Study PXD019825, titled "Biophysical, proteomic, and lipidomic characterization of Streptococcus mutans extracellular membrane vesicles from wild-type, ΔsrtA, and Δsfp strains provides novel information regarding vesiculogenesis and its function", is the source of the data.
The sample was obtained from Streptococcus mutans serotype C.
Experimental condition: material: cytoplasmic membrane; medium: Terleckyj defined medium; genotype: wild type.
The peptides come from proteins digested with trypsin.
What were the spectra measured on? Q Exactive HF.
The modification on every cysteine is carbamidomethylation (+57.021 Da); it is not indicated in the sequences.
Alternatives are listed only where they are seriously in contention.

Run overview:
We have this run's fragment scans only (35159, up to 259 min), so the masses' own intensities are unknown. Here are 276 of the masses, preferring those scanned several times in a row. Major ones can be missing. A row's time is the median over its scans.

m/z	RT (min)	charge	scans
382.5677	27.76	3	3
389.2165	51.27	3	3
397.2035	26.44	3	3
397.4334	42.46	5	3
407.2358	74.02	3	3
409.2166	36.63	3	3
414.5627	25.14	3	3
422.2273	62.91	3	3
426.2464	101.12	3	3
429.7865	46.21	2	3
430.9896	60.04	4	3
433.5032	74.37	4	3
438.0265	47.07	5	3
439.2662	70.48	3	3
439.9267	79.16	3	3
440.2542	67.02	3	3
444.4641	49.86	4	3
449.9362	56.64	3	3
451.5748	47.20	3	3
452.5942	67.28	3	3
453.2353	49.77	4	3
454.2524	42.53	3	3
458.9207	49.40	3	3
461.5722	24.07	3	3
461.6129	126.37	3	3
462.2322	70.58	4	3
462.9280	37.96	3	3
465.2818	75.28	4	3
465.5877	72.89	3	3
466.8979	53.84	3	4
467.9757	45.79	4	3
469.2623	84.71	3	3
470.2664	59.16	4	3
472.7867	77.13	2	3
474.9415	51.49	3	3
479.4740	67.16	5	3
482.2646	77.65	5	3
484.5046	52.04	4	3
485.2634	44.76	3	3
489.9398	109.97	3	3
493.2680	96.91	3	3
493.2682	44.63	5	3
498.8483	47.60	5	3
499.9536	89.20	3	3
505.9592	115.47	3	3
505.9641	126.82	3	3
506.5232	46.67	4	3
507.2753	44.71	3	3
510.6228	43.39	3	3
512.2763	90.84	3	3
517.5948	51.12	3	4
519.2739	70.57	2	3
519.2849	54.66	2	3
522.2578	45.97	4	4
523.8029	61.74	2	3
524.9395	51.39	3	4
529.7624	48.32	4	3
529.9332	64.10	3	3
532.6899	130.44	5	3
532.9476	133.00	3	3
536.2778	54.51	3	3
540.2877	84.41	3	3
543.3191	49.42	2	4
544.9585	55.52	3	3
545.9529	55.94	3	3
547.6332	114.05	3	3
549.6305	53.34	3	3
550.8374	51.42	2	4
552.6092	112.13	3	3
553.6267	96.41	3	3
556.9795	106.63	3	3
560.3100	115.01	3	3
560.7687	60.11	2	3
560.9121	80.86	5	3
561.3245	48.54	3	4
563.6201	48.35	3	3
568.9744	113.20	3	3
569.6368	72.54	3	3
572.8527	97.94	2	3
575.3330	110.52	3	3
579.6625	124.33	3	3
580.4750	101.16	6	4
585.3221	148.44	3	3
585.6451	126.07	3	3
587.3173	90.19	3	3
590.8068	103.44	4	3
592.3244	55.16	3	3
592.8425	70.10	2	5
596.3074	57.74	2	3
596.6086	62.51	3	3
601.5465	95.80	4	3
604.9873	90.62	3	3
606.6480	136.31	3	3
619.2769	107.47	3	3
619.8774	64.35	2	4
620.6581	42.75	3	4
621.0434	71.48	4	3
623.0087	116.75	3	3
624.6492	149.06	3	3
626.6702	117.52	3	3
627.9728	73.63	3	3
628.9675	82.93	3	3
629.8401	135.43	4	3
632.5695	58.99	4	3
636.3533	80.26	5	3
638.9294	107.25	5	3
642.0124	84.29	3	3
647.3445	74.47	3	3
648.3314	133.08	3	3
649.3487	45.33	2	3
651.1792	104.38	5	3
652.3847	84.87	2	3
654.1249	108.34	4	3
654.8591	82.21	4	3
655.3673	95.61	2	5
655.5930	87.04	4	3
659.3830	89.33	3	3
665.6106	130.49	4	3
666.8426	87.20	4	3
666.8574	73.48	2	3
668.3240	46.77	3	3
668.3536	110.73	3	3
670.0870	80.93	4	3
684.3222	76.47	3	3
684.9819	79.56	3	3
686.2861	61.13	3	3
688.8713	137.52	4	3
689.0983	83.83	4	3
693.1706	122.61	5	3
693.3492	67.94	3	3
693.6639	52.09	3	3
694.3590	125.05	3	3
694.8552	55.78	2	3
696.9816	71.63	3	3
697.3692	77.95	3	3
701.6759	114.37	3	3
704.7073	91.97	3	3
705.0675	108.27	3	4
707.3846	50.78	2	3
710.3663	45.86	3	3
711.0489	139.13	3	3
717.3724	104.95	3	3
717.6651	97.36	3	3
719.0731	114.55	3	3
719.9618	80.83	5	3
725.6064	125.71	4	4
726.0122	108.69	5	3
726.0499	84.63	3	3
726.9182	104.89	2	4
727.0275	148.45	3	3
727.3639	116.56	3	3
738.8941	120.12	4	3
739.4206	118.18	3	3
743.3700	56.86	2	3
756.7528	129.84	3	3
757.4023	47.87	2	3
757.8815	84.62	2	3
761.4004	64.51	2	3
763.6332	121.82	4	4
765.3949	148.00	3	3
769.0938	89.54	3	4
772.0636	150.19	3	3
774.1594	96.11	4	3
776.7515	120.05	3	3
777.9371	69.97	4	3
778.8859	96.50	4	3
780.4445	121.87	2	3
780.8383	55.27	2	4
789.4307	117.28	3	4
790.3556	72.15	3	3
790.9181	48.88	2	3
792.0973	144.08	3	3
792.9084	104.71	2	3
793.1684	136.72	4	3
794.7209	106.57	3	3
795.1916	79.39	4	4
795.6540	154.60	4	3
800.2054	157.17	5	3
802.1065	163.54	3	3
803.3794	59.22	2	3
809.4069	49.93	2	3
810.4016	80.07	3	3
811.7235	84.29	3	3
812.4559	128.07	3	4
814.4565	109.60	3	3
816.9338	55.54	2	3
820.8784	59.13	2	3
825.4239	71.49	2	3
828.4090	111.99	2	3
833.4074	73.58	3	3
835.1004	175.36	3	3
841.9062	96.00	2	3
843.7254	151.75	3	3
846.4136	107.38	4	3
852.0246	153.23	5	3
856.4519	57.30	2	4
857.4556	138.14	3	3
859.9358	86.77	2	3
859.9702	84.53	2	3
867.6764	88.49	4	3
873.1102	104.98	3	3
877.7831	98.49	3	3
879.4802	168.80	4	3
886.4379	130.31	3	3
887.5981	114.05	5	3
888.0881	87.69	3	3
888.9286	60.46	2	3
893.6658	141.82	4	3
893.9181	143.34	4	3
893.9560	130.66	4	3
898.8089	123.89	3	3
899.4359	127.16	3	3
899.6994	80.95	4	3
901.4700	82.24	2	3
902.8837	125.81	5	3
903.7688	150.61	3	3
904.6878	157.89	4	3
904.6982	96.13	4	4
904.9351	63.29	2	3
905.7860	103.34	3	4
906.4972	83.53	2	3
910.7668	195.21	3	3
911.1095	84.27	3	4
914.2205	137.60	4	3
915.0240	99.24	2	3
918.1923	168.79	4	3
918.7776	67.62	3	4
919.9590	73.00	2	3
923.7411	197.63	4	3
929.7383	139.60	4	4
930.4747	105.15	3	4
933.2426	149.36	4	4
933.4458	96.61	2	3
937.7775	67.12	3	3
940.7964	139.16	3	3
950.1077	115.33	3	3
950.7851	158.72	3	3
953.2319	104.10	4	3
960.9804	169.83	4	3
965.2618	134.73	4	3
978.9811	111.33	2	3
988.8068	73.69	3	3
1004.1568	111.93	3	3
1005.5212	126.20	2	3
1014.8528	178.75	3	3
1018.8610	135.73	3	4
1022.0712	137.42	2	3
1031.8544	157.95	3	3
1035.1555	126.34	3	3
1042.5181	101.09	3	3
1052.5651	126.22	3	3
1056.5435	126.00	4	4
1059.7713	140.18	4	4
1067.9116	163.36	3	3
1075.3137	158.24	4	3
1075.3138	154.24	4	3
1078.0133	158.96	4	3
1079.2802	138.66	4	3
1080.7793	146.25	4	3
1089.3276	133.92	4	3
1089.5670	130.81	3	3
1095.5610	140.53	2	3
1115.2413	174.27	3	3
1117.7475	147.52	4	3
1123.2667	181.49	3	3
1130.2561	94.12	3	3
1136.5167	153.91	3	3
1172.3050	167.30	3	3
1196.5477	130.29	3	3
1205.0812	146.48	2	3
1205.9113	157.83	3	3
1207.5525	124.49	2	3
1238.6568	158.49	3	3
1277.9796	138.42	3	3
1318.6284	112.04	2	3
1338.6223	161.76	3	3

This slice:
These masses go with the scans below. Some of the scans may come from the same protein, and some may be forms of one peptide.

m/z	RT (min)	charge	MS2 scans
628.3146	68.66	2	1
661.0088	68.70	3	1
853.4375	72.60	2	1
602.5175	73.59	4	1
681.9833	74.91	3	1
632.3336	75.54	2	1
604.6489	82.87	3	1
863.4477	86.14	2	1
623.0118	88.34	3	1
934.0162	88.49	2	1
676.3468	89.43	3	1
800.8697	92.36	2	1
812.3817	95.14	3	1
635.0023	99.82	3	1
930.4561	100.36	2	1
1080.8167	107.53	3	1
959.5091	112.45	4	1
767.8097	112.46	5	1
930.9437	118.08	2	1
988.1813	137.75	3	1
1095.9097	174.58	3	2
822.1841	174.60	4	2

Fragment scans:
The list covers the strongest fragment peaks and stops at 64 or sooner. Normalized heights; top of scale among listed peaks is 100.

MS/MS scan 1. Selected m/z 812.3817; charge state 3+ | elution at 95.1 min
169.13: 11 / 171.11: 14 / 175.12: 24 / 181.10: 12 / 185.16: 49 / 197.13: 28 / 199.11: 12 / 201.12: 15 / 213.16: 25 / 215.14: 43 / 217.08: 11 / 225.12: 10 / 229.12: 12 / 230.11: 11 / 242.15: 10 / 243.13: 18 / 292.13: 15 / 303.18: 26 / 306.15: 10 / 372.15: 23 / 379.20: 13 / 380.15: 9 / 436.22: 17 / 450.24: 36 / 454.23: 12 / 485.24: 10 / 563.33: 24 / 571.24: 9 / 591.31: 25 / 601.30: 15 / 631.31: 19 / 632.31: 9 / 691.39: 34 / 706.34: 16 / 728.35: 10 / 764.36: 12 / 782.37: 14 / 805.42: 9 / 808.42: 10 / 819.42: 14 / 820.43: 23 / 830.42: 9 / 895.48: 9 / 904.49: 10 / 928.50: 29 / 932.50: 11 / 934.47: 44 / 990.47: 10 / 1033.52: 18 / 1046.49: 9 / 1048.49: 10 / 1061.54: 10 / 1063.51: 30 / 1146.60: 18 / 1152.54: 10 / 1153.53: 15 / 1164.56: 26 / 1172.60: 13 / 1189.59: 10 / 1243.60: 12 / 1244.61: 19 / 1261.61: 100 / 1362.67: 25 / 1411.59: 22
Ion assignments:
- 175.12: y1
- 303.18: y3
- 450.24: y4
- 563.33: y5
- 691.39: y6
- 820.43: y7
- 934.47: y8
- 1063.51: y9
- 1164.56: y10
- 1261.61: y11
- 631.31: y11^2+
- 1362.67: y12
- 243.13: b2
- 782.37: b7
- 1046.49: y9-NH3
- 1243.60: y11-H2O
- 225.12: b2-H2O
- 454.23: b5-H2O
- 601.30: b6-H2O
- 764.36: b7-H2O
- 215.14: a2
- 171.11: int TP-CO
- 181.10: int TP-H2O
- 199.11: int TP
- 230.11: int QT
- 242.15: int QL
- 292.13: int YQ
- 306.15: int TGF
- 372.15: int NEQ
- 485.24: int NEQL
- 571.24: int PTENE
Proposed peptides:
#1 ELATGFYYQTPTENEQLFGAR	0.90
Protein: Collagenase (Q6DUC7)

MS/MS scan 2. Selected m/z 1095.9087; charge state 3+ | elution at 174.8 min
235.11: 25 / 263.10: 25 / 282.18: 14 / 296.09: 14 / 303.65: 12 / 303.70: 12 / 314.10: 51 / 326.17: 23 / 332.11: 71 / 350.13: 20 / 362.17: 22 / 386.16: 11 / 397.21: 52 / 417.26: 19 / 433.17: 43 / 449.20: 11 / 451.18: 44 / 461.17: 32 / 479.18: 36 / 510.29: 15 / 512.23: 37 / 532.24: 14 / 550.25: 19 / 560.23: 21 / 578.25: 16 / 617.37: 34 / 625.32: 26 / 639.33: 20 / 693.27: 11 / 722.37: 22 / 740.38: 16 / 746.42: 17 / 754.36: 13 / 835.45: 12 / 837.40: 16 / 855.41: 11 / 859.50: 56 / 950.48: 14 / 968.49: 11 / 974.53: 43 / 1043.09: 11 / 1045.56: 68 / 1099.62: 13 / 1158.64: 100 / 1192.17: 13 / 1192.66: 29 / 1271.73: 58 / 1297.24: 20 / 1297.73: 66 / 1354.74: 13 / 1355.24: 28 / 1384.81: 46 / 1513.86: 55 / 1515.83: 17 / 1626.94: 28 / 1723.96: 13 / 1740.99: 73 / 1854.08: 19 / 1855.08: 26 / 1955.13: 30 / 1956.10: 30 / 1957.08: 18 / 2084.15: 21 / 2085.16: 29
Ion assignments:
- 417.26: y3
- 617.37: y5
- 746.42: y6
- 859.50: y7
- 974.53: y8
- 1045.56: y9
- 1158.64: y10
- 1271.73: y11
- 1384.81: y12
- 1513.86: y13
- 1626.94: y14
- 1740.99: y15
- 1854.08: y16
- 1955.13: y17
- 2084.15: y18
- 1192.17: y21^2+
- 1297.24: y23^2+
- 1354.74: y24^2+
- 332.11: b3
- 479.18: b4
- 578.25: b5
- 693.27: b6
- 1723.96: y15-NH3
- 314.10: b3-H2O
- 461.17: b4-H2O
- 560.23: b5-H2O
- 451.18: a4
- 550.25: a5
- 235.11: int DF-CO
- 263.10: int DF
- 282.18: int PIA
- 326.17: int DPI
- 350.13: int SDF
- 362.17: int DFV
- 397.21: int DPIA
- 449.20: int SDFV
- 510.29: int PIADI
- 639.33: int PIADIE
- 1355.24: y24^2+ 13C
- 1855.08: y16 13C
- 2085.16: y18 13C
Proposed peptides:
#1 ESDFVDPIADIETINLELILADLESINKR	0.99
Protein: Ribosome-binding ATPase YchF (ychF, Q8DWN6)

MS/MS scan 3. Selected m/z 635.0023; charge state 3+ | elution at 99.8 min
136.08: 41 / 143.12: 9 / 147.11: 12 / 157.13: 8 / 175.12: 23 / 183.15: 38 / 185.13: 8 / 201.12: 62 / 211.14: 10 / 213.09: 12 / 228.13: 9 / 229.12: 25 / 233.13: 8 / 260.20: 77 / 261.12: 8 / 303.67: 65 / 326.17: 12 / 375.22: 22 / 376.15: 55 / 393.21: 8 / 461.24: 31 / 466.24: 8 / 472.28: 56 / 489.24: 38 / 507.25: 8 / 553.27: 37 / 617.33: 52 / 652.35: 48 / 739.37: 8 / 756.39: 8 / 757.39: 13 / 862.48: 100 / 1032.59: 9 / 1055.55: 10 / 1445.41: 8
Ion assignments:
- 175.12: y1
- 466.24: y4
- 553.27: y5
- 652.35: y6
- 862.48: y8
- 1032.59: y10
- 229.12: b2
- 201.12: a2
- 136.08: immonium Y
Proposed peptides:
#1 DLESLNQAGIPIVSYAGR	0.90
Protein: YafY family transcriptional regulator (IGS65_000350, A0AAX1K2P7)

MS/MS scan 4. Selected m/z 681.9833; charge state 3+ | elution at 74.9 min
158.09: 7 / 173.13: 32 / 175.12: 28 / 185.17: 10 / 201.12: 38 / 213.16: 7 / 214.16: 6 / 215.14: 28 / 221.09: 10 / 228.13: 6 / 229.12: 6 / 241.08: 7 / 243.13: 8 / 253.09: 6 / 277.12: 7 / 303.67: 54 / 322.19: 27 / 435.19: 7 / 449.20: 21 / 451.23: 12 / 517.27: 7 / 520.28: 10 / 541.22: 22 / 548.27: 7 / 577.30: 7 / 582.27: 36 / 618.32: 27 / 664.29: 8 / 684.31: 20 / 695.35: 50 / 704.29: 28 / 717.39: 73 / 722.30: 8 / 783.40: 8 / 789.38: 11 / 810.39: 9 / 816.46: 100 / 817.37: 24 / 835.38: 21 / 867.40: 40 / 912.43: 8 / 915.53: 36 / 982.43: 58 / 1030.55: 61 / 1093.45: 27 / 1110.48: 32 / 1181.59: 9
Ion assignments:
- 175.12: y1
- 322.19: y2
- 451.23: y3
- 582.27: y4
- 695.35: y5
- 810.39: y6
- 867.40: y7
- 982.43: y8
- 1110.48: y9
- 722.30: b6
- 835.38: b7
- 158.09: y1-NH3
- 1093.45: y9-NH3
- 241.08: b2-H2O
- 541.22: b5-H2O
- 704.29: b6-H2O
- 817.37: b7-H2O
- 185.17: int IV-CO
- 201.12: int DI-CO
- 213.16: int IV
- 228.13: int VQ
- 229.12: int DI
- 277.12: int EF
- 520.28: int KDYI
Proposed peptides:
#1 EEGKDYIVQDGDIMEFR	0.99
Protein: Ribosome-binding ATPase YchF (ychF, Q8DWN6)

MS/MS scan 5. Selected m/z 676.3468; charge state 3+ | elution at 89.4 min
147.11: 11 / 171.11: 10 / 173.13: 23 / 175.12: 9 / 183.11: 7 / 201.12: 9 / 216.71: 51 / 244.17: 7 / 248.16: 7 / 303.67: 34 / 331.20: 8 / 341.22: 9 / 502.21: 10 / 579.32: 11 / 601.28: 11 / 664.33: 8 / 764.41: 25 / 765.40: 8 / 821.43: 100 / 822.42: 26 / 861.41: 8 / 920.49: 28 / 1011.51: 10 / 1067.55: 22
Ion assignments:
- 175.12: y1
- 579.32: y5
- 764.41: y7
- 821.43: y8
- 920.49: y9
- 1067.55: y10
- 822.42: y16^2+
- 171.11: b2
- 861.41: b9
Proposed peptides:
#1 VAVNYGADAVFVGGQAYGLR	0.90
Protein: Collagenase (Q6DUC7)

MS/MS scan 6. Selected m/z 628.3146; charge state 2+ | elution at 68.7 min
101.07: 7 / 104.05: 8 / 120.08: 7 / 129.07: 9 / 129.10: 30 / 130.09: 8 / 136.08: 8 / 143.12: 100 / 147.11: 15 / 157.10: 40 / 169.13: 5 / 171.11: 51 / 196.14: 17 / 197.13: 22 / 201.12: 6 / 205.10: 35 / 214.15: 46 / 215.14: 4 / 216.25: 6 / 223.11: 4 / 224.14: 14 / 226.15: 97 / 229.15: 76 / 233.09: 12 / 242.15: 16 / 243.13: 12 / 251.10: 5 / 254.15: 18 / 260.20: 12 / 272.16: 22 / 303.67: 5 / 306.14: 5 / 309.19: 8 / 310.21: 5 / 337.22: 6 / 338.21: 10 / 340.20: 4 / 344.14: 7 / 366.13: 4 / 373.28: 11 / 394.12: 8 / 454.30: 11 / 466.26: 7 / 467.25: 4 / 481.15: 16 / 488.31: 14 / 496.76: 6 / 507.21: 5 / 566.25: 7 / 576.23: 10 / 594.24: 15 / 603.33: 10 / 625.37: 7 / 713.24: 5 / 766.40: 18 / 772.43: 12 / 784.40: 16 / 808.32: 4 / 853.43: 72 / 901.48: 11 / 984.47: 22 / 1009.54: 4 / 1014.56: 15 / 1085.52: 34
Ion assignments:
- 147.11: y1
- 260.20: y2
- 373.28: y3
- 488.31: y4
- 603.33: y5
- 766.40: y6
- 853.43: y7
- 984.47: y8
- 1085.52: y9
- 171.11: b2
- 272.16: b3
- 129.10: y1-H2O
- 130.09: y1-NH3
- 254.15: b3-H2O
- 143.12: a2
- 344.14: int DDL
- 366.13: int SYD
- 394.12: int YDD
- 481.15: int SYDD
- 507.21: int YDDL
- 104.05: immonium M
- 136.08: immonium Y
Proposed peptides:
#1 AVTMSYDDLIK	0.99
Protein: Ribosome-binding ATPase YchF (ychF, Q8DWN6)

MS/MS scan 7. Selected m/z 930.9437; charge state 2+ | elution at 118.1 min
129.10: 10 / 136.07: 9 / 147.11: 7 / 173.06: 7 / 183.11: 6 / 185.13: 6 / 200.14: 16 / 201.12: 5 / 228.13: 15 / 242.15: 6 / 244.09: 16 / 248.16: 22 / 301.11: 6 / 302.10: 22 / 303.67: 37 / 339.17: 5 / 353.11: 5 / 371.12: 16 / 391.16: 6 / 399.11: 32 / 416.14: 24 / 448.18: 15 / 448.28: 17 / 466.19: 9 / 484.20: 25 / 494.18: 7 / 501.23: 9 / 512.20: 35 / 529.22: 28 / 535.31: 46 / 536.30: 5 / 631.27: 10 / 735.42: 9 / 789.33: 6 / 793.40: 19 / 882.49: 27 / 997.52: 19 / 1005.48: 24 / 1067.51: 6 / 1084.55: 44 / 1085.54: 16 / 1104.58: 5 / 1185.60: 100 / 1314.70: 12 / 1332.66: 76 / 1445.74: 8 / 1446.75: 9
Ion assignments:
- 147.11: y1
- 248.16: y2
- 448.28: y4
- 535.31: y5
- 735.42: y7
- 882.49: y8
- 997.52: y9
- 1084.55: y10
- 1185.60: y11
- 1332.66: y12
- 1445.74: y13
- 173.06: b2
- 302.10: b3
- 416.14: b4
- 529.22: b5
- 129.10: y1-H2O
- 1067.51: y10-NH3
- 399.11: b4-NH3
- 512.20: b5-NH3
- 501.23: a5
- 183.11: int SI-H2O
- 200.14: int NL-CO
- 201.12: int SI
- 228.13: int NL
- 244.09: int EN
- 301.11: int GEN
- 1446.75: y13 13C
Proposed peptides:
#1 N(+0.98)GENLFTSDFSISSITK	0.95
Protein: Signal peptidase I (lepB, Q8DTX9)

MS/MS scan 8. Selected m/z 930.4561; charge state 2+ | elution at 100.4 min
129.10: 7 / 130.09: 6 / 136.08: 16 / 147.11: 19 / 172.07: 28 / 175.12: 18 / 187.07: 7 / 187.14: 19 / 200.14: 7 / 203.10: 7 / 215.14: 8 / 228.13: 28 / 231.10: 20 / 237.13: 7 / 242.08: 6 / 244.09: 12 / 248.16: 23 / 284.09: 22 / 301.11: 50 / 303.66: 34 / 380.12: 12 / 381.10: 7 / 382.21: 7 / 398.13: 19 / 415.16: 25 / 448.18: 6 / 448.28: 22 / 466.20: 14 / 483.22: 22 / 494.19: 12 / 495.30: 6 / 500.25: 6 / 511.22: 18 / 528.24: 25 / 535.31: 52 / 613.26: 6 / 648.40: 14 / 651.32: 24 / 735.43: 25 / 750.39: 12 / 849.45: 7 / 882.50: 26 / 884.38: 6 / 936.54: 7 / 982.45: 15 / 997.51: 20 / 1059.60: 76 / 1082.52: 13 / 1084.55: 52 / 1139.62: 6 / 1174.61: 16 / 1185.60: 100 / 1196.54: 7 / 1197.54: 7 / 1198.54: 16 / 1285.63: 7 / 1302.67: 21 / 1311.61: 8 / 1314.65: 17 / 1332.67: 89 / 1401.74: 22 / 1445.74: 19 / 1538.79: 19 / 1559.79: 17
Relative to scan 7, this peptide measures about 0.98 Da lighter. Shared peaks include that scan's y5, y7, y8, y9, y10, y11, y12 and y13. Shifted by that mass: scan 7's b4 to 415.16, b5 to 528.24.
Ion assignments:
- 147.11: y1
- 248.16: y2
- 448.28: y4
- 535.31: y5
- 648.40: y6
- 735.43: y7
- 882.50: y8
- 997.51: y9
- 1084.55: y10
- 1185.60: y11
- 1332.67: y12
- 1445.74: y13
- 1559.79: y14
- 172.07: b2
- 301.11: b3
- 415.16: b4
- 528.24: b5
- 129.10: y1-H2O
- 130.09: y1-NH3
- 1314.65: y12-H2O
- 284.09: b3-NH3
- 398.13: b4-NH3
- 511.22: b5-NH3
- 500.25: a5
- 187.07: int GE
- 187.14: int IT-CO
- 215.14: int IT
- 244.09: int EN
Proposed peptides:
#1 NGENLFTSDFSISSITK	0.99
Protein: Signal peptidase I (lepB, Q8DTX9)
Apparently also in the isolation window: GAVATLLVQQGTLHVQDPIVVGNTFGR, charge 3, m/z 930.85; its peaks: y1 175.12, b3 228.13, y7 750.39, y10 1059.60, y12 1302.67

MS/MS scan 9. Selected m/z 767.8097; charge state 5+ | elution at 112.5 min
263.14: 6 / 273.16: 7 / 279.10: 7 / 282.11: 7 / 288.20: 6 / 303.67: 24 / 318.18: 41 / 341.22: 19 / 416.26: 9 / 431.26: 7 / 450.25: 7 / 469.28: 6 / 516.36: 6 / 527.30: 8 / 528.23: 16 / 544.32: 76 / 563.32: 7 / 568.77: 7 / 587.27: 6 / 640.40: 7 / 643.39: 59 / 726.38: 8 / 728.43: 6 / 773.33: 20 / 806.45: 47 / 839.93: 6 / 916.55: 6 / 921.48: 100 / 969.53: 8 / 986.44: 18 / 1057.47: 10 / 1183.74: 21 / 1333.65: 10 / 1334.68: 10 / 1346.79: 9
Ion assignments:
- 288.20: y2
- 416.26: y3
- 544.32: y4
- 643.39: y5
- 806.45: y6
- 921.48: y7
- 318.18: b3
- 431.26: b4
- 1183.74: b11
- 1346.79: b12
- 527.30: y4-NH3
- 728.43: b7-H2O
- 263.14: int YV
- 279.10: int DY
- 469.28: int VQQI
- 528.23: int PDSID
Proposed peptides:
#1 GLFLLTTKPVLYVANVDEDKVADPDSIDYVQQIR	0.90
Protein: Ribosome-binding ATPase YchF (ychF, Q8DWN6)

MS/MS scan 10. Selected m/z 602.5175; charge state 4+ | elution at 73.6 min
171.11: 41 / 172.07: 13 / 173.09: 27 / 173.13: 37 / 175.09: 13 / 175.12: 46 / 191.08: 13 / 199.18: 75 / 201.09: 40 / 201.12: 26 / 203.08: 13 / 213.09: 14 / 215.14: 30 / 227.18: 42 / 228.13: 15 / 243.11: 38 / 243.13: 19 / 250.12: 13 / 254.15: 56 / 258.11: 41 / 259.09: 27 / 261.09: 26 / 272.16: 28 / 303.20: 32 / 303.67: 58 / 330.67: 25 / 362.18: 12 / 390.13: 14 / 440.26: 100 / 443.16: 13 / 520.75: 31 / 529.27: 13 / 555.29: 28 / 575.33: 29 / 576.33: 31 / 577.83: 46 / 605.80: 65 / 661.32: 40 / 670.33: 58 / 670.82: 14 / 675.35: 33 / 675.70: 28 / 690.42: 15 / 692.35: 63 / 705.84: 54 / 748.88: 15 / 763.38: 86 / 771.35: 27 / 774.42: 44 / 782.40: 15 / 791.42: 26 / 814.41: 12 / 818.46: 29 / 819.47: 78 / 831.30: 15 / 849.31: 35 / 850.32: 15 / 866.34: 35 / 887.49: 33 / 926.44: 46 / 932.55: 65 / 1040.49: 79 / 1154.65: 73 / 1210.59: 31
Ion assignments:
- 303.20: y3
- 440.26: y4
- 555.29: y5
- 692.35: y6
- 763.38: y7
- 926.44: y8
- 1040.49: y9
- 520.75: y9^2+
- 1210.59: y11
- 605.80: y11^2+
- 670.33: y12^2+
- 705.84: y13^2+
- 771.35: y14^2+
- 243.11: b3
- 866.34: b8
- 661.32: y12-H2O^2+
- 849.31: b8-NH3
- 258.11: int AEG
- 390.13: int MEE
Proposed peptides:
#1 AGNFSMEEMAEGINYAHDHGVK	0.99
Protein: Collagenase (Q6DUC7)

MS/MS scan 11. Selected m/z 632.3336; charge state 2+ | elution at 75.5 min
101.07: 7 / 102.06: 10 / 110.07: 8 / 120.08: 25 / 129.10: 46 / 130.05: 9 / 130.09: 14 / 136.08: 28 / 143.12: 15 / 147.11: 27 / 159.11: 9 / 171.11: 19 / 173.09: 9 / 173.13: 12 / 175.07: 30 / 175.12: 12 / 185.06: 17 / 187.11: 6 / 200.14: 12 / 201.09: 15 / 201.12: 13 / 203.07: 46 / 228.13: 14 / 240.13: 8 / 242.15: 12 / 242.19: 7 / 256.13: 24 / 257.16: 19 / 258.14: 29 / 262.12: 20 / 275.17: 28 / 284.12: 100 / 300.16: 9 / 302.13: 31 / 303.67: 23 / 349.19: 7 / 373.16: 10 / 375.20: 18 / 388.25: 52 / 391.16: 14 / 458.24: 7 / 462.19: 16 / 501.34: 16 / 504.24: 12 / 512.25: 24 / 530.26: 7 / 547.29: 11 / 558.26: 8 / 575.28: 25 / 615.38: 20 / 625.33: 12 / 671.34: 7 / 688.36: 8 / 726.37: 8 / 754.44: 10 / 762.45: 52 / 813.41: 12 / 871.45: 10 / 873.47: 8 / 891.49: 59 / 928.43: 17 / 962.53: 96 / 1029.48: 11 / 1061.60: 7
Ion assignments:
- 147.11: y1
- 275.17: y2
- 388.25: y3
- 501.34: y4
- 615.38: y5
- 762.45: y6
- 891.49: y7
- 962.53: y8
- 1061.60: y9
- 203.07: b2
- 302.13: b3
- 129.10: y1-H2O
- 130.09: y1-NH3
- 257.16: y2-H2O
- 258.14: y2-NH3
- 873.47: y7-H2O
- 185.06: b2-H2O
- 284.12: b3-H2O
- 175.07: a2
- 143.12: int VA-CO
- 159.11: int SV-CO
- 171.11: int VA
- 173.09: int AE-CO
- 187.11: int SV
- 200.14: int NI-CO
- 201.09: int AE
- 228.13: int NI
- 242.15: int LQ
- 262.12: int FN
- 300.16: int VAE
- 375.20: int FNI
- 391.16: int EFN
- 504.24: int EFNI
- 101.07: immonium Q
- 102.06: immonium E
- 120.08: immonium F
Proposed peptides:
#1 DSVAEFNILQK	0.99
Protein: Ribosome-binding ATPase YchF (ychF, Q8DWN6)

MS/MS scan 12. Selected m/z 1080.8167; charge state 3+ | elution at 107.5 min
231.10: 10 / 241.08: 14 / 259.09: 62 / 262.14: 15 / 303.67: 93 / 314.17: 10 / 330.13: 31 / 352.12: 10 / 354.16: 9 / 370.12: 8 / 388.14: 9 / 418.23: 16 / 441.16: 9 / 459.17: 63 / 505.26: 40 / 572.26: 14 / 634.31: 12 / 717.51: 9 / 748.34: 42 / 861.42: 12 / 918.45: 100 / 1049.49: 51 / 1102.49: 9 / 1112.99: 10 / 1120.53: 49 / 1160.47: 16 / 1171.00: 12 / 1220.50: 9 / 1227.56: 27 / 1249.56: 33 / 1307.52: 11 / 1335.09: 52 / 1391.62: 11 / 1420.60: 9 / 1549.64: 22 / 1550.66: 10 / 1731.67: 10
Ion assignments:
- 262.14: y2
- 418.23: y4
- 505.26: y5
- 634.31: y6
- 748.34: y7
- 861.42: y8
- 918.45: y9
- 1049.49: y10
- 1120.53: y11
- 1249.56: y12
- 1112.99: y20^2+
- 1335.09: y24^2+
- 1391.62: y25^2+
- 330.13: b3
- 459.17: b4
- 572.26: b5
- 441.16: b4-H2O
- 231.10: int EE-CO
- 241.08: int EE-H2O
- 259.09: int EE
- 314.17: int LEA
- 370.12: int EEE-H2O
- 388.14: int EEE
Proposed peptides:
#1 AEEEISELDDEDRAEFLEAMGLNESGVDK	0.99
Protein: Ribosome-binding ATPase YchF (ychF, Q8DWN6)

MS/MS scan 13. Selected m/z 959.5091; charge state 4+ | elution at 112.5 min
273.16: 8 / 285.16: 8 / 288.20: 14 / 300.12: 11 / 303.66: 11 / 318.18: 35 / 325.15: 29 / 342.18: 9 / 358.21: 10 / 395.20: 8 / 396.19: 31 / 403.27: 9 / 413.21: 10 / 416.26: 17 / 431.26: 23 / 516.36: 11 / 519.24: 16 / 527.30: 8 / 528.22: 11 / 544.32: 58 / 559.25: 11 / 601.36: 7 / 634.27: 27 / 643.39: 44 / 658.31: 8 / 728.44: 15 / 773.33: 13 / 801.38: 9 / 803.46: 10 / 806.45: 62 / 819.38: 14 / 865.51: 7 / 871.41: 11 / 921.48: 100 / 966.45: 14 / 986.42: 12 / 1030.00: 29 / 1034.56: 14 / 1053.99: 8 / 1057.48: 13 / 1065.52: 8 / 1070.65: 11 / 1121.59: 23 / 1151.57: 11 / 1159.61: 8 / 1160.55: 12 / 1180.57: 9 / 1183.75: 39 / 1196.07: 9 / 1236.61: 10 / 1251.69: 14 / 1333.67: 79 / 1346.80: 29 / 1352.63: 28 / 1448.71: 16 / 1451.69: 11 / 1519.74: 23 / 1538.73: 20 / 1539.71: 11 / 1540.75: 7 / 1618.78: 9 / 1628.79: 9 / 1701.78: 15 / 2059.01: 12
Same neutral mass as scan 9, in a different charge state and at about the same time. Shared peaks include scan 9's b11, b12, y2, y3, y4, y5, y6 and y7.
Ion assignments:
- 288.20: y2
- 416.26: y3
- 544.32: y4
- 643.39: y5
- 806.45: y6
- 921.48: y7
- 1034.56: y8
- 1121.59: y9
- 1236.61: y10
- 1333.67: y11
- 1448.71: y12
- 1519.74: y13
- 1618.78: y14
- 318.18: b3
- 431.26: b4
- 1070.65: b10
- 1183.75: b11
- 1346.80: b12
- 865.51: b16^2+
- 1251.69: b23^2+
- 527.30: y4-NH3
- 801.38: y14-NH3^2+
- 728.44: b7-H2O
- 403.27: a4
- 285.16: int VAN
- 300.12: int PDS
- 528.22: int PDSID
Proposed peptides:
#1 GLFLLTTKPVLYVANVDEDKVADPDSIDYVQQIR	0.99
Protein: Ribosome-binding ATPase YchF (ychF, Q8DWN6)

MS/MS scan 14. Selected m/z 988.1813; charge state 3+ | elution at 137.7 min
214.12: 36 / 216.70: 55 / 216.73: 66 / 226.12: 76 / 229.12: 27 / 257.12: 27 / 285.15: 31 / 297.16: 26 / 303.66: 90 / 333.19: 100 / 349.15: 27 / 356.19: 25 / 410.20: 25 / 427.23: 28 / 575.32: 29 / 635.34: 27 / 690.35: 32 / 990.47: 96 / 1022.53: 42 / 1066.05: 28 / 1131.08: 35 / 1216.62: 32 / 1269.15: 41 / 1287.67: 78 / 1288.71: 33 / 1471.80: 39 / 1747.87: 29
Ion assignments:
- 333.19: y2
- 575.32: y4
- 690.35: y5
- 1287.67: y10
- 1471.80: y12
- 1022.53: y17^2+
- 1066.05: y18^2+
- 356.19: b4
- 427.23: b5
- 635.34: y10-H2O^2+
- 410.20: b5-NH3
- 285.15: int AVN
- 297.16: int PQA
Proposed peptides:
#1 AAVNAYLESPQAFEAIKQDLIDELWK	0.90
Protein: Collagenase (Q6DUC7)

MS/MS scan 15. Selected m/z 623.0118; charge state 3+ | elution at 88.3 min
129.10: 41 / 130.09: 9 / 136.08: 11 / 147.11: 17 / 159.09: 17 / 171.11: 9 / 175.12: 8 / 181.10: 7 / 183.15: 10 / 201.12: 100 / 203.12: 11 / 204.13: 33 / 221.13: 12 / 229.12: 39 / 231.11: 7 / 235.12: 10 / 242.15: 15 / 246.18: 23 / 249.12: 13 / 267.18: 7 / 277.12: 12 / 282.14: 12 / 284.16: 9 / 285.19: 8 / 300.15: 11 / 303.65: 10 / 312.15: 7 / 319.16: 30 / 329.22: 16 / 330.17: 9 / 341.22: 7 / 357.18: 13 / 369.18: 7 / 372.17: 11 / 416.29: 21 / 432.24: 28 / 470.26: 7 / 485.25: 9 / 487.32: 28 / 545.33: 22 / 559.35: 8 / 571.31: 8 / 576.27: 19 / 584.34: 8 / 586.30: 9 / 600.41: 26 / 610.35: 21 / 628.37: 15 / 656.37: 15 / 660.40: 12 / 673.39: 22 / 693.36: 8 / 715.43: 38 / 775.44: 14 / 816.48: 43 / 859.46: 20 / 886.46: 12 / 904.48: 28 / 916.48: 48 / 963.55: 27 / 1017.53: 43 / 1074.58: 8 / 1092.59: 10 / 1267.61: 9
Ion assignments:
- 147.11: y1
- 246.18: y2
- 416.29: y4
- 487.32: y5
- 600.41: y6
- 715.43: y7
- 816.48: y8
- 963.55: y9
- 1092.59: y10
- 329.22: b3
- 628.37: b6
- 775.44: b7
- 904.48: b8
- 1267.61: b11
- 129.10: y1-H2O
- 130.09: y1-NH3
- 1074.58: y10-H2O
- 610.35: b6-H2O
- 886.46: b8-H2O
- 242.15: int IAG
- 282.14: int PTT-H2O
- 300.15: int PTT
- 312.15: int TDI-H2O
- 330.17: int TDI
- 341.22: int AGIV
- 357.18: int DIAG
- 576.27: int PTTFE
Proposed peptides:
#1 KTVPTTFEFTDIAGIVK	0.99
Protein: Ribosome-binding ATPase YchF (ychF, Q8DWN6)

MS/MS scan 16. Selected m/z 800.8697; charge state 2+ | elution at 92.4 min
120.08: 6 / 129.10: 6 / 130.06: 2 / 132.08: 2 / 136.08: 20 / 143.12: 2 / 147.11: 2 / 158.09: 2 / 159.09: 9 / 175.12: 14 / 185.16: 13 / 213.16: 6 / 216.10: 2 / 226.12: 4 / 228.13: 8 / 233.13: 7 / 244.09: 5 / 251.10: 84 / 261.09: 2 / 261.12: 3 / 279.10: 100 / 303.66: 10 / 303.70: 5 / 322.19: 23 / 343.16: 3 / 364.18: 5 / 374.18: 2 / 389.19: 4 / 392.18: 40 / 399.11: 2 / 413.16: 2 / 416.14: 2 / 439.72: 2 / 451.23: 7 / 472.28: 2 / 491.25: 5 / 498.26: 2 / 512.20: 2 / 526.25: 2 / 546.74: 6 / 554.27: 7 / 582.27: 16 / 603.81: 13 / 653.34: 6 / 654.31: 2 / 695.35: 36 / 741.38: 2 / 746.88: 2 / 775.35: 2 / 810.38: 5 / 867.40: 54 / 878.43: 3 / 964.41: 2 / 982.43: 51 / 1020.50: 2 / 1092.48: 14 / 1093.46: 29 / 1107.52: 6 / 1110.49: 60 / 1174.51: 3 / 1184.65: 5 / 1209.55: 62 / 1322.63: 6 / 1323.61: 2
Against scan 4, this peptide measures about 443.20 Da lighter. Recurring here: scan 4's y2, y3, y4, y5, y6, y7, y8 and y9. Shifted by that mass: that scan's b6 to 279.10 (b2 here), b7 to 392.18 (b3 here).
Ion assignments:
- 175.12: y1
- 322.19: y2
- 451.23: y3
- 582.27: y4
- 695.35: y5
- 810.38: y6
- 867.40: y7
- 982.43: y8
- 1110.49: y9
- 1209.55: y10
- 1322.63: y11
- 279.10: b2
- 392.18: b3
- 491.25: b4
- 158.09: y1-NH3
- 964.41: y8-H2O
- 1092.48: y9-H2O
- 1093.46: y9-NH3
- 546.74: y9-H2O^2+
- 251.10: a2
- 364.18: a3
- 185.16: int IV-CO
- 213.16: int IV
- 216.10: int QD-CO
- 228.13: int VQ
- 244.09: int QD
- 261.09: int ME
- 343.16: int VQD
- 374.18: int IME
- 416.14: int QDGD
- 120.08: immonium F
- 136.08: immonium Y
Proposed peptides:
#1 DYIVQDGDIMEFR	0.99
Protein: Ribosome-binding ATPase YchF (ychF, Q8DWN6)

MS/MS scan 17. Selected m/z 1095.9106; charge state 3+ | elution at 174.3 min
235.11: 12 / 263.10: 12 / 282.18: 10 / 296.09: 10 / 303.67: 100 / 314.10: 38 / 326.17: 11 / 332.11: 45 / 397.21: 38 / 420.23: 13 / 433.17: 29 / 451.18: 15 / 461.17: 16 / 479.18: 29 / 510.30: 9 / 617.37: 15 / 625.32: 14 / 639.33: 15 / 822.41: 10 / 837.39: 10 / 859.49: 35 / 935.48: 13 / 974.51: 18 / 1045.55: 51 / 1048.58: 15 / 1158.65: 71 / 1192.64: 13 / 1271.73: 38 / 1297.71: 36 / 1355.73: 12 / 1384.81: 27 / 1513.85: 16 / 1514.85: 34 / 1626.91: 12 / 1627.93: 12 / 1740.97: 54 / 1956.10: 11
The same precursor as scan 2. The peaks in common include that scan's y7, y8, y9, y10, y11, y12, y13 and y15.
Ion assignments:
- 617.37: y5
- 859.49: y7
- 974.51: y8
- 1045.55: y9
- 1158.65: y10
- 1271.73: y11
- 1384.81: y12
- 1513.85: y13
- 1626.91: y14
- 1740.97: y15
- 332.11: b3
- 479.18: b4
- 314.10: b3-H2O
- 461.17: b4-H2O
- 235.11: int DF-CO
- 263.10: int DF
- 282.18: int PIA
- 326.17: int DPI
- 397.21: int DPIA
- 639.33: int PIADIE
Proposed peptides:
#1 ESDFVDPIADIETINLELILADLESINKR	0.90
Protein: Ribosome-binding ATPase YchF (ychF, Q8DWN6)

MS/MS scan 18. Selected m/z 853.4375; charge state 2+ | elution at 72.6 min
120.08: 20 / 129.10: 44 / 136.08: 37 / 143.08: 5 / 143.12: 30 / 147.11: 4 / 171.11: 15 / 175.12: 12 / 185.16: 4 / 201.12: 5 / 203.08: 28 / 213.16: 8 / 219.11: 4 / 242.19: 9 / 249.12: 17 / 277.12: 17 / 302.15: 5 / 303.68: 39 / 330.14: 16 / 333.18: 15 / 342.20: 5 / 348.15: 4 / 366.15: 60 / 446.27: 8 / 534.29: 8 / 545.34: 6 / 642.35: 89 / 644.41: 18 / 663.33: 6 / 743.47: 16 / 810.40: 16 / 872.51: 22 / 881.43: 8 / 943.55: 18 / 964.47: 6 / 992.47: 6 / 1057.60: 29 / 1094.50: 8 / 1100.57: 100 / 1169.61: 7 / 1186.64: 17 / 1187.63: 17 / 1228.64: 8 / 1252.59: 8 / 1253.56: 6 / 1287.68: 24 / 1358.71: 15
Ion assignments:
- 175.12: y1
- 333.18: y3
- 446.27: y4
- 545.34: y5
- 644.41: y6
- 743.47: y7
- 872.51: y8
- 943.55: y9
- 1057.60: y10
- 1186.64: y11
- 1287.68: y12
- 1358.71: y13
- 277.12: b2
- 348.15: b3
- 1169.61: y11-NH3
- 330.14: b3-H2O
- 249.12: a2
- 120.08: immonium F
Proposed peptides:
#1 EFAATENAEVVVISAR	0.99
Protein: Ribosome-binding ATPase YchF (ychF, Q8DWN6)
Apparently also in the isolation window: AVDDFEM(+15.99)AFEGTGATK, charge 2, m/z 852.87; its peaks: y1 147.11, b2 171.11, y6 534.29, y7 663.33, y8 810.40, y9 881.43

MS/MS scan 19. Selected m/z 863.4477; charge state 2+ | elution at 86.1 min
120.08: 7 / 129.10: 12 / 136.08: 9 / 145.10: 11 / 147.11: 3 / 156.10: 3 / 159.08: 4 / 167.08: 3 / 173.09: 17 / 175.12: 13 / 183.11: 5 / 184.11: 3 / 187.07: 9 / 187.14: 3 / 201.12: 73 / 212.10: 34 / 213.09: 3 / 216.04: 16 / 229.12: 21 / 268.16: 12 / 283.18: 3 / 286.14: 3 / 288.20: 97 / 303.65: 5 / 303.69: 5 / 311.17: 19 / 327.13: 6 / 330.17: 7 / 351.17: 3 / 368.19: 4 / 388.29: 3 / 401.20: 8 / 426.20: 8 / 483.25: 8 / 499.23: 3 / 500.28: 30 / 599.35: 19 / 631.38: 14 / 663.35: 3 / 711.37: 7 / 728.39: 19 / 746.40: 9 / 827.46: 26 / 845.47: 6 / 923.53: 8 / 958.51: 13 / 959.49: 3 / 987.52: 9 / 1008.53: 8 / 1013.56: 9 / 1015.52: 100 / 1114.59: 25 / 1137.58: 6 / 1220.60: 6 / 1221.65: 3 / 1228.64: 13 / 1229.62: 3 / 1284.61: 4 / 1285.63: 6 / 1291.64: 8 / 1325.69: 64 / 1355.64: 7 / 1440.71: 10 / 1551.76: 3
Ion assignments:
- 175.12: y1
- 288.20: y2
- 500.28: y4
- 599.35: y5
- 728.39: y6
- 827.46: y7
- 958.51: y8
- 1015.52: y9
- 1114.59: y10
- 1228.64: y11
- 1325.69: y12
- 663.35: y12^2+
- 1440.71: y13
- 173.09: b2
- 401.20: b4
- 711.37: b7
- 1551.76: b15
- 483.25: y4-NH3
- 268.16: b3-H2O
- 145.10: a2
- 184.11: int PN-CO
- 201.12: int ID-CO
- 212.10: int PN
- 213.09: int DP
- 229.12: int ID
- 311.17: int PNV
- 327.13: int DPN
- 330.17: int TID
- 368.19: int PNVG
- 426.20: int DPNV
- 499.23: int PNVGM
Proposed peptides:
#1 ATIDPNVGMVEVPDIR	0.99
Protein: Ribosome-binding ATPase YchF (ychF, Q8DWN6)

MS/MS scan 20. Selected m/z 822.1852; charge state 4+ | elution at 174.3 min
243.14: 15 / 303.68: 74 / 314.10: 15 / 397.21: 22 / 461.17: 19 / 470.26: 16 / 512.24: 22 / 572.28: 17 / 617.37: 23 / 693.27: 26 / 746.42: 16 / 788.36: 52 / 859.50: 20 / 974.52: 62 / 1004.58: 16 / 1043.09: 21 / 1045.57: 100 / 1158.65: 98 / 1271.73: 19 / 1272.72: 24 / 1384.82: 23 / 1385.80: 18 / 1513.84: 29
The same neutral mass as scan 17, at another charge and at about the same time. The peaks in common include scan 17's y5, y7, y8, y10, y11, y12 and y13.
Ion assignments:
- 617.37: y5
- 746.42: y6
- 859.50: y7
- 974.52: y8
- 1045.57: y9
- 1158.65: y10
- 1271.73: y11
- 1384.82: y12
- 1513.84: y13
- 693.27: b6
- 314.10: b3-H2O
- 461.17: b4-H2O
- 243.14: int IE
- 397.21: int DPIA
- 470.26: int INLE
- 1272.72: y11 13C
Proposed peptides:
#1 ESDFVDPIADIETINLELILADLESINKR	0.90
Protein: Ribosome-binding ATPase YchF (ychF, Q8DWN6)

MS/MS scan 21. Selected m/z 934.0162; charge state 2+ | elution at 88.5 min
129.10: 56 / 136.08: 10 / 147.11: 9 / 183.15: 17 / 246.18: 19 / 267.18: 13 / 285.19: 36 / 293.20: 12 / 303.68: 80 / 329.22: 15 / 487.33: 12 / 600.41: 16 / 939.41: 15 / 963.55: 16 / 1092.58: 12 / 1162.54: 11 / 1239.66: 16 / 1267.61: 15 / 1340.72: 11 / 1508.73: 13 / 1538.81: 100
The same neutral mass as scan 15, at another charge and at about the same time. The peaks in common include scan 15's b3, b11, y1, y2, y5, y6, y9 and y10.
Ion assignments:
- 147.11: y1
- 246.18: y2
- 487.33: y5
- 600.41: y6
- 963.55: y9
- 1092.58: y10
- 1239.66: y11
- 1340.72: y12
- 1538.81: y14
- 329.22: b3
- 1267.61: b11
- 129.10: y1-H2O
Proposed peptides:
#1 KTVPTTFEFTDIAGIVK	0.99
Protein: Ribosome-binding ATPase YchF (ychF, Q8DWN6)

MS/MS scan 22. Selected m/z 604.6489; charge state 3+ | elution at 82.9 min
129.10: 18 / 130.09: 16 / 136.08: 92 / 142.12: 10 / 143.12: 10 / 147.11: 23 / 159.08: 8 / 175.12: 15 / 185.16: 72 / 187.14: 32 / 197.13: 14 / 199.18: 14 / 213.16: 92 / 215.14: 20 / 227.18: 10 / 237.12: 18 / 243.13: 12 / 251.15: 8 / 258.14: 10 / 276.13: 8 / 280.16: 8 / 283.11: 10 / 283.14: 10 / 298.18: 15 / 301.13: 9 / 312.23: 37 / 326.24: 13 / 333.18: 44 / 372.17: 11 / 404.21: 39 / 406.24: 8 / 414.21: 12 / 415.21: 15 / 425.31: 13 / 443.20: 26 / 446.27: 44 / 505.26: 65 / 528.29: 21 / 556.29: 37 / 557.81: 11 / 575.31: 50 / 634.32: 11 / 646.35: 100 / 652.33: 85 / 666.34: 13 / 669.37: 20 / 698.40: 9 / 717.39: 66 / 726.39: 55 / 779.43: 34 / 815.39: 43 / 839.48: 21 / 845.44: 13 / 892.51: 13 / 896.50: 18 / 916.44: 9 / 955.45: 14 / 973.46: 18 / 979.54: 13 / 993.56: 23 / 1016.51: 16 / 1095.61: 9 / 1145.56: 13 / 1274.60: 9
Ion assignments:
- 147.11: y1
- 333.18: y3
- 404.21: y4
- 505.26: y5
- 652.33: y6
- 815.39: y7
- 916.44: y8
- 973.46: y9
- 443.20: b4
- 556.29: b5
- 669.37: b6
- 726.39: b7
- 839.48: b8
- 896.50: b9
- 129.10: y1-H2O
- 130.09: y1-NH3
- 258.14: y2-H2O
- 634.32: y6-H2O
- 955.45: y9-H2O
- 979.54: b10-H2O
- 415.21: a4
- 528.29: a5
- 698.40: a7
- 159.08: int GT
- 199.18: int LL-CO
- 227.18: int LL
- 251.15: int HL
- 301.13: int YH
- 414.21: int YHL
- 136.08: immonium Y
Proposed peptides:
#1 AAYHLLGLGTYFTAGEK	0.99
Protein: Ribosome-binding ATPase YchF (ychF, Q8DWN6)
Apparently also in the isolation window: VLVILEEGNQAAELSAR, charge 3, m/z 604.67; its peaks: y1 175.12, b2 213.16, b3 312.23, b4 425.31, y4 446.27, y5 575.31, y6 646.35, y7 717.39, y8 845.44, y10 1016.51, y11 1145.56, y12 1274.60

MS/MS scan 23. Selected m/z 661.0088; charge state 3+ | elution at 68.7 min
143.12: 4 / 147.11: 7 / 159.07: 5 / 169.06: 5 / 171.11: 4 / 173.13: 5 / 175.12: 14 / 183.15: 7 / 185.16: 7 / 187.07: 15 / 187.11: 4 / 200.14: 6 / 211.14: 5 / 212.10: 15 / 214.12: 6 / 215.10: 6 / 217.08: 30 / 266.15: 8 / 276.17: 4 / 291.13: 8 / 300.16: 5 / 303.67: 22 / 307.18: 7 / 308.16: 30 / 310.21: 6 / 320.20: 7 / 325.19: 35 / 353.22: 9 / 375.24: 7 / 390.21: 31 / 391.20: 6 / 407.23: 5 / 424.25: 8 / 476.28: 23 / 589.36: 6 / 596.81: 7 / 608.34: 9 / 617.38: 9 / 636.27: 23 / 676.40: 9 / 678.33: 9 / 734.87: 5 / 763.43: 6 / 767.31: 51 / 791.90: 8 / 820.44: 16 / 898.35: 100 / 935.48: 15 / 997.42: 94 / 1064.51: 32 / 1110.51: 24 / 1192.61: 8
Ion assignments:
- 276.17: y2
- 375.24: y3
- 476.28: y4
- 589.36: y5
- 676.40: y6
- 763.43: y7
- 820.44: y8
- 935.48: y9
- 1064.51: y10
- 1192.61: y11
- 596.81: y11^2+
- 678.33: y12^2+
- 734.87: y13^2+
- 791.90: y14^2+
- 187.07: b2
- 300.16: b3
- 169.06: b2-H2O
- 608.34: b6-H2O
- 159.07: a2
- 391.20: int NLY
Proposed peptides:
#1 EGLVNLYKEDGSSLTVRT	0.90
Protein: Collagenase (Q6DUC7)
Apparently also in the isolation window: NPIVMMMDSGAR, charge 2, m/z 661.30; its peaks: y1 175.12, b2 212.10, b3 325.19, y4 390.21, b4 424.25, y6 636.27, y7 767.31, y8 898.35, y9 997.42, y10 1110.51

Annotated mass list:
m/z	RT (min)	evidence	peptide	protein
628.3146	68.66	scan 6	AVTMSYDDLIK	ychF
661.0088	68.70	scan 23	EGLVNLYKEDGSSLTVRT	Collagenase (Q6DUC7)
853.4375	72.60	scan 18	EFAATENAEVVVISAR	ychF
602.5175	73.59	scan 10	AGNFSMEEMAEGINYAHDHGVK	Collagenase (Q6DUC7)
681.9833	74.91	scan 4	EEGKDYIVQDGDIMEFR	ychF
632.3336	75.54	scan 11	DSVAEFNILQK	ychF
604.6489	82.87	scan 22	AAYHLLGLGTYFTAGEK	ychF
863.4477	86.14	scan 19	ATIDPNVGMVEVPDIR	ychF
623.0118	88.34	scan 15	KTVPTTFEFTDIAGIVK	ychF
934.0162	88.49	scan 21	KTVPTTFEFTDIAGIVK	ychF
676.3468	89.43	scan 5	VAVNYGADAVFVGGQAYGLR	Collagenase (Q6DUC7)
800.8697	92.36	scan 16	DYIVQDGDIMEFR	ychF
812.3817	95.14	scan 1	ELATGFYYQTPTENEQLFGAR	Collagenase (Q6DUC7)
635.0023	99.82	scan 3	DLESLNQAGIPIVSYAGR	YafY family transcriptional regulator (A0AAX1K2P7)
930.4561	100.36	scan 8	NGENLFTSDFSISSITK	lepB
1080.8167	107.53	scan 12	AEEEISELDDEDRAEFLEAMGLNESGVDK	ychF
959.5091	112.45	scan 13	GLFLLTTKPVLYVANVDEDKVADPDSIDYVQQIR	ychF
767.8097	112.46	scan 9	GLFLLTTKPVLYVANVDEDKVADPDSIDYVQQIR	ychF
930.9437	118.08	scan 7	N(+0.98)GENLFTSDFSISSITK	lepB
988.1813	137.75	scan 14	AAVNAYLESPQAFEAIKQDLIDELWK	Collagenase (Q6DUC7)
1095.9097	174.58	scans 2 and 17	ESDFVDPIADIETINLELILADLESINKR	ychF
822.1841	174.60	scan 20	ESDFVDPIADIETINLELILADLESINKR	ychF

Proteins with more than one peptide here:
- Scans 1, 5, 10, 14 and 23: 5 peptides of Collagenase (Q6DUC7). These scans cover residues 22-41, 44-65, 271-296, 301-321 and 411-428 of its 428 residues.
- Scans 2, 4, 6, 9, 11, 12, 13, 15, 16, 17, 18, 19, 20, 21 and 22: 11 peptides of Ribosome-binding ATPase YchF (ychF, Q8DWN6). These scans cover residues 35-50, 62-78, 119-147, 162-172, 198-276, 280-296, 327-337 and 352-368 of its 371 residues.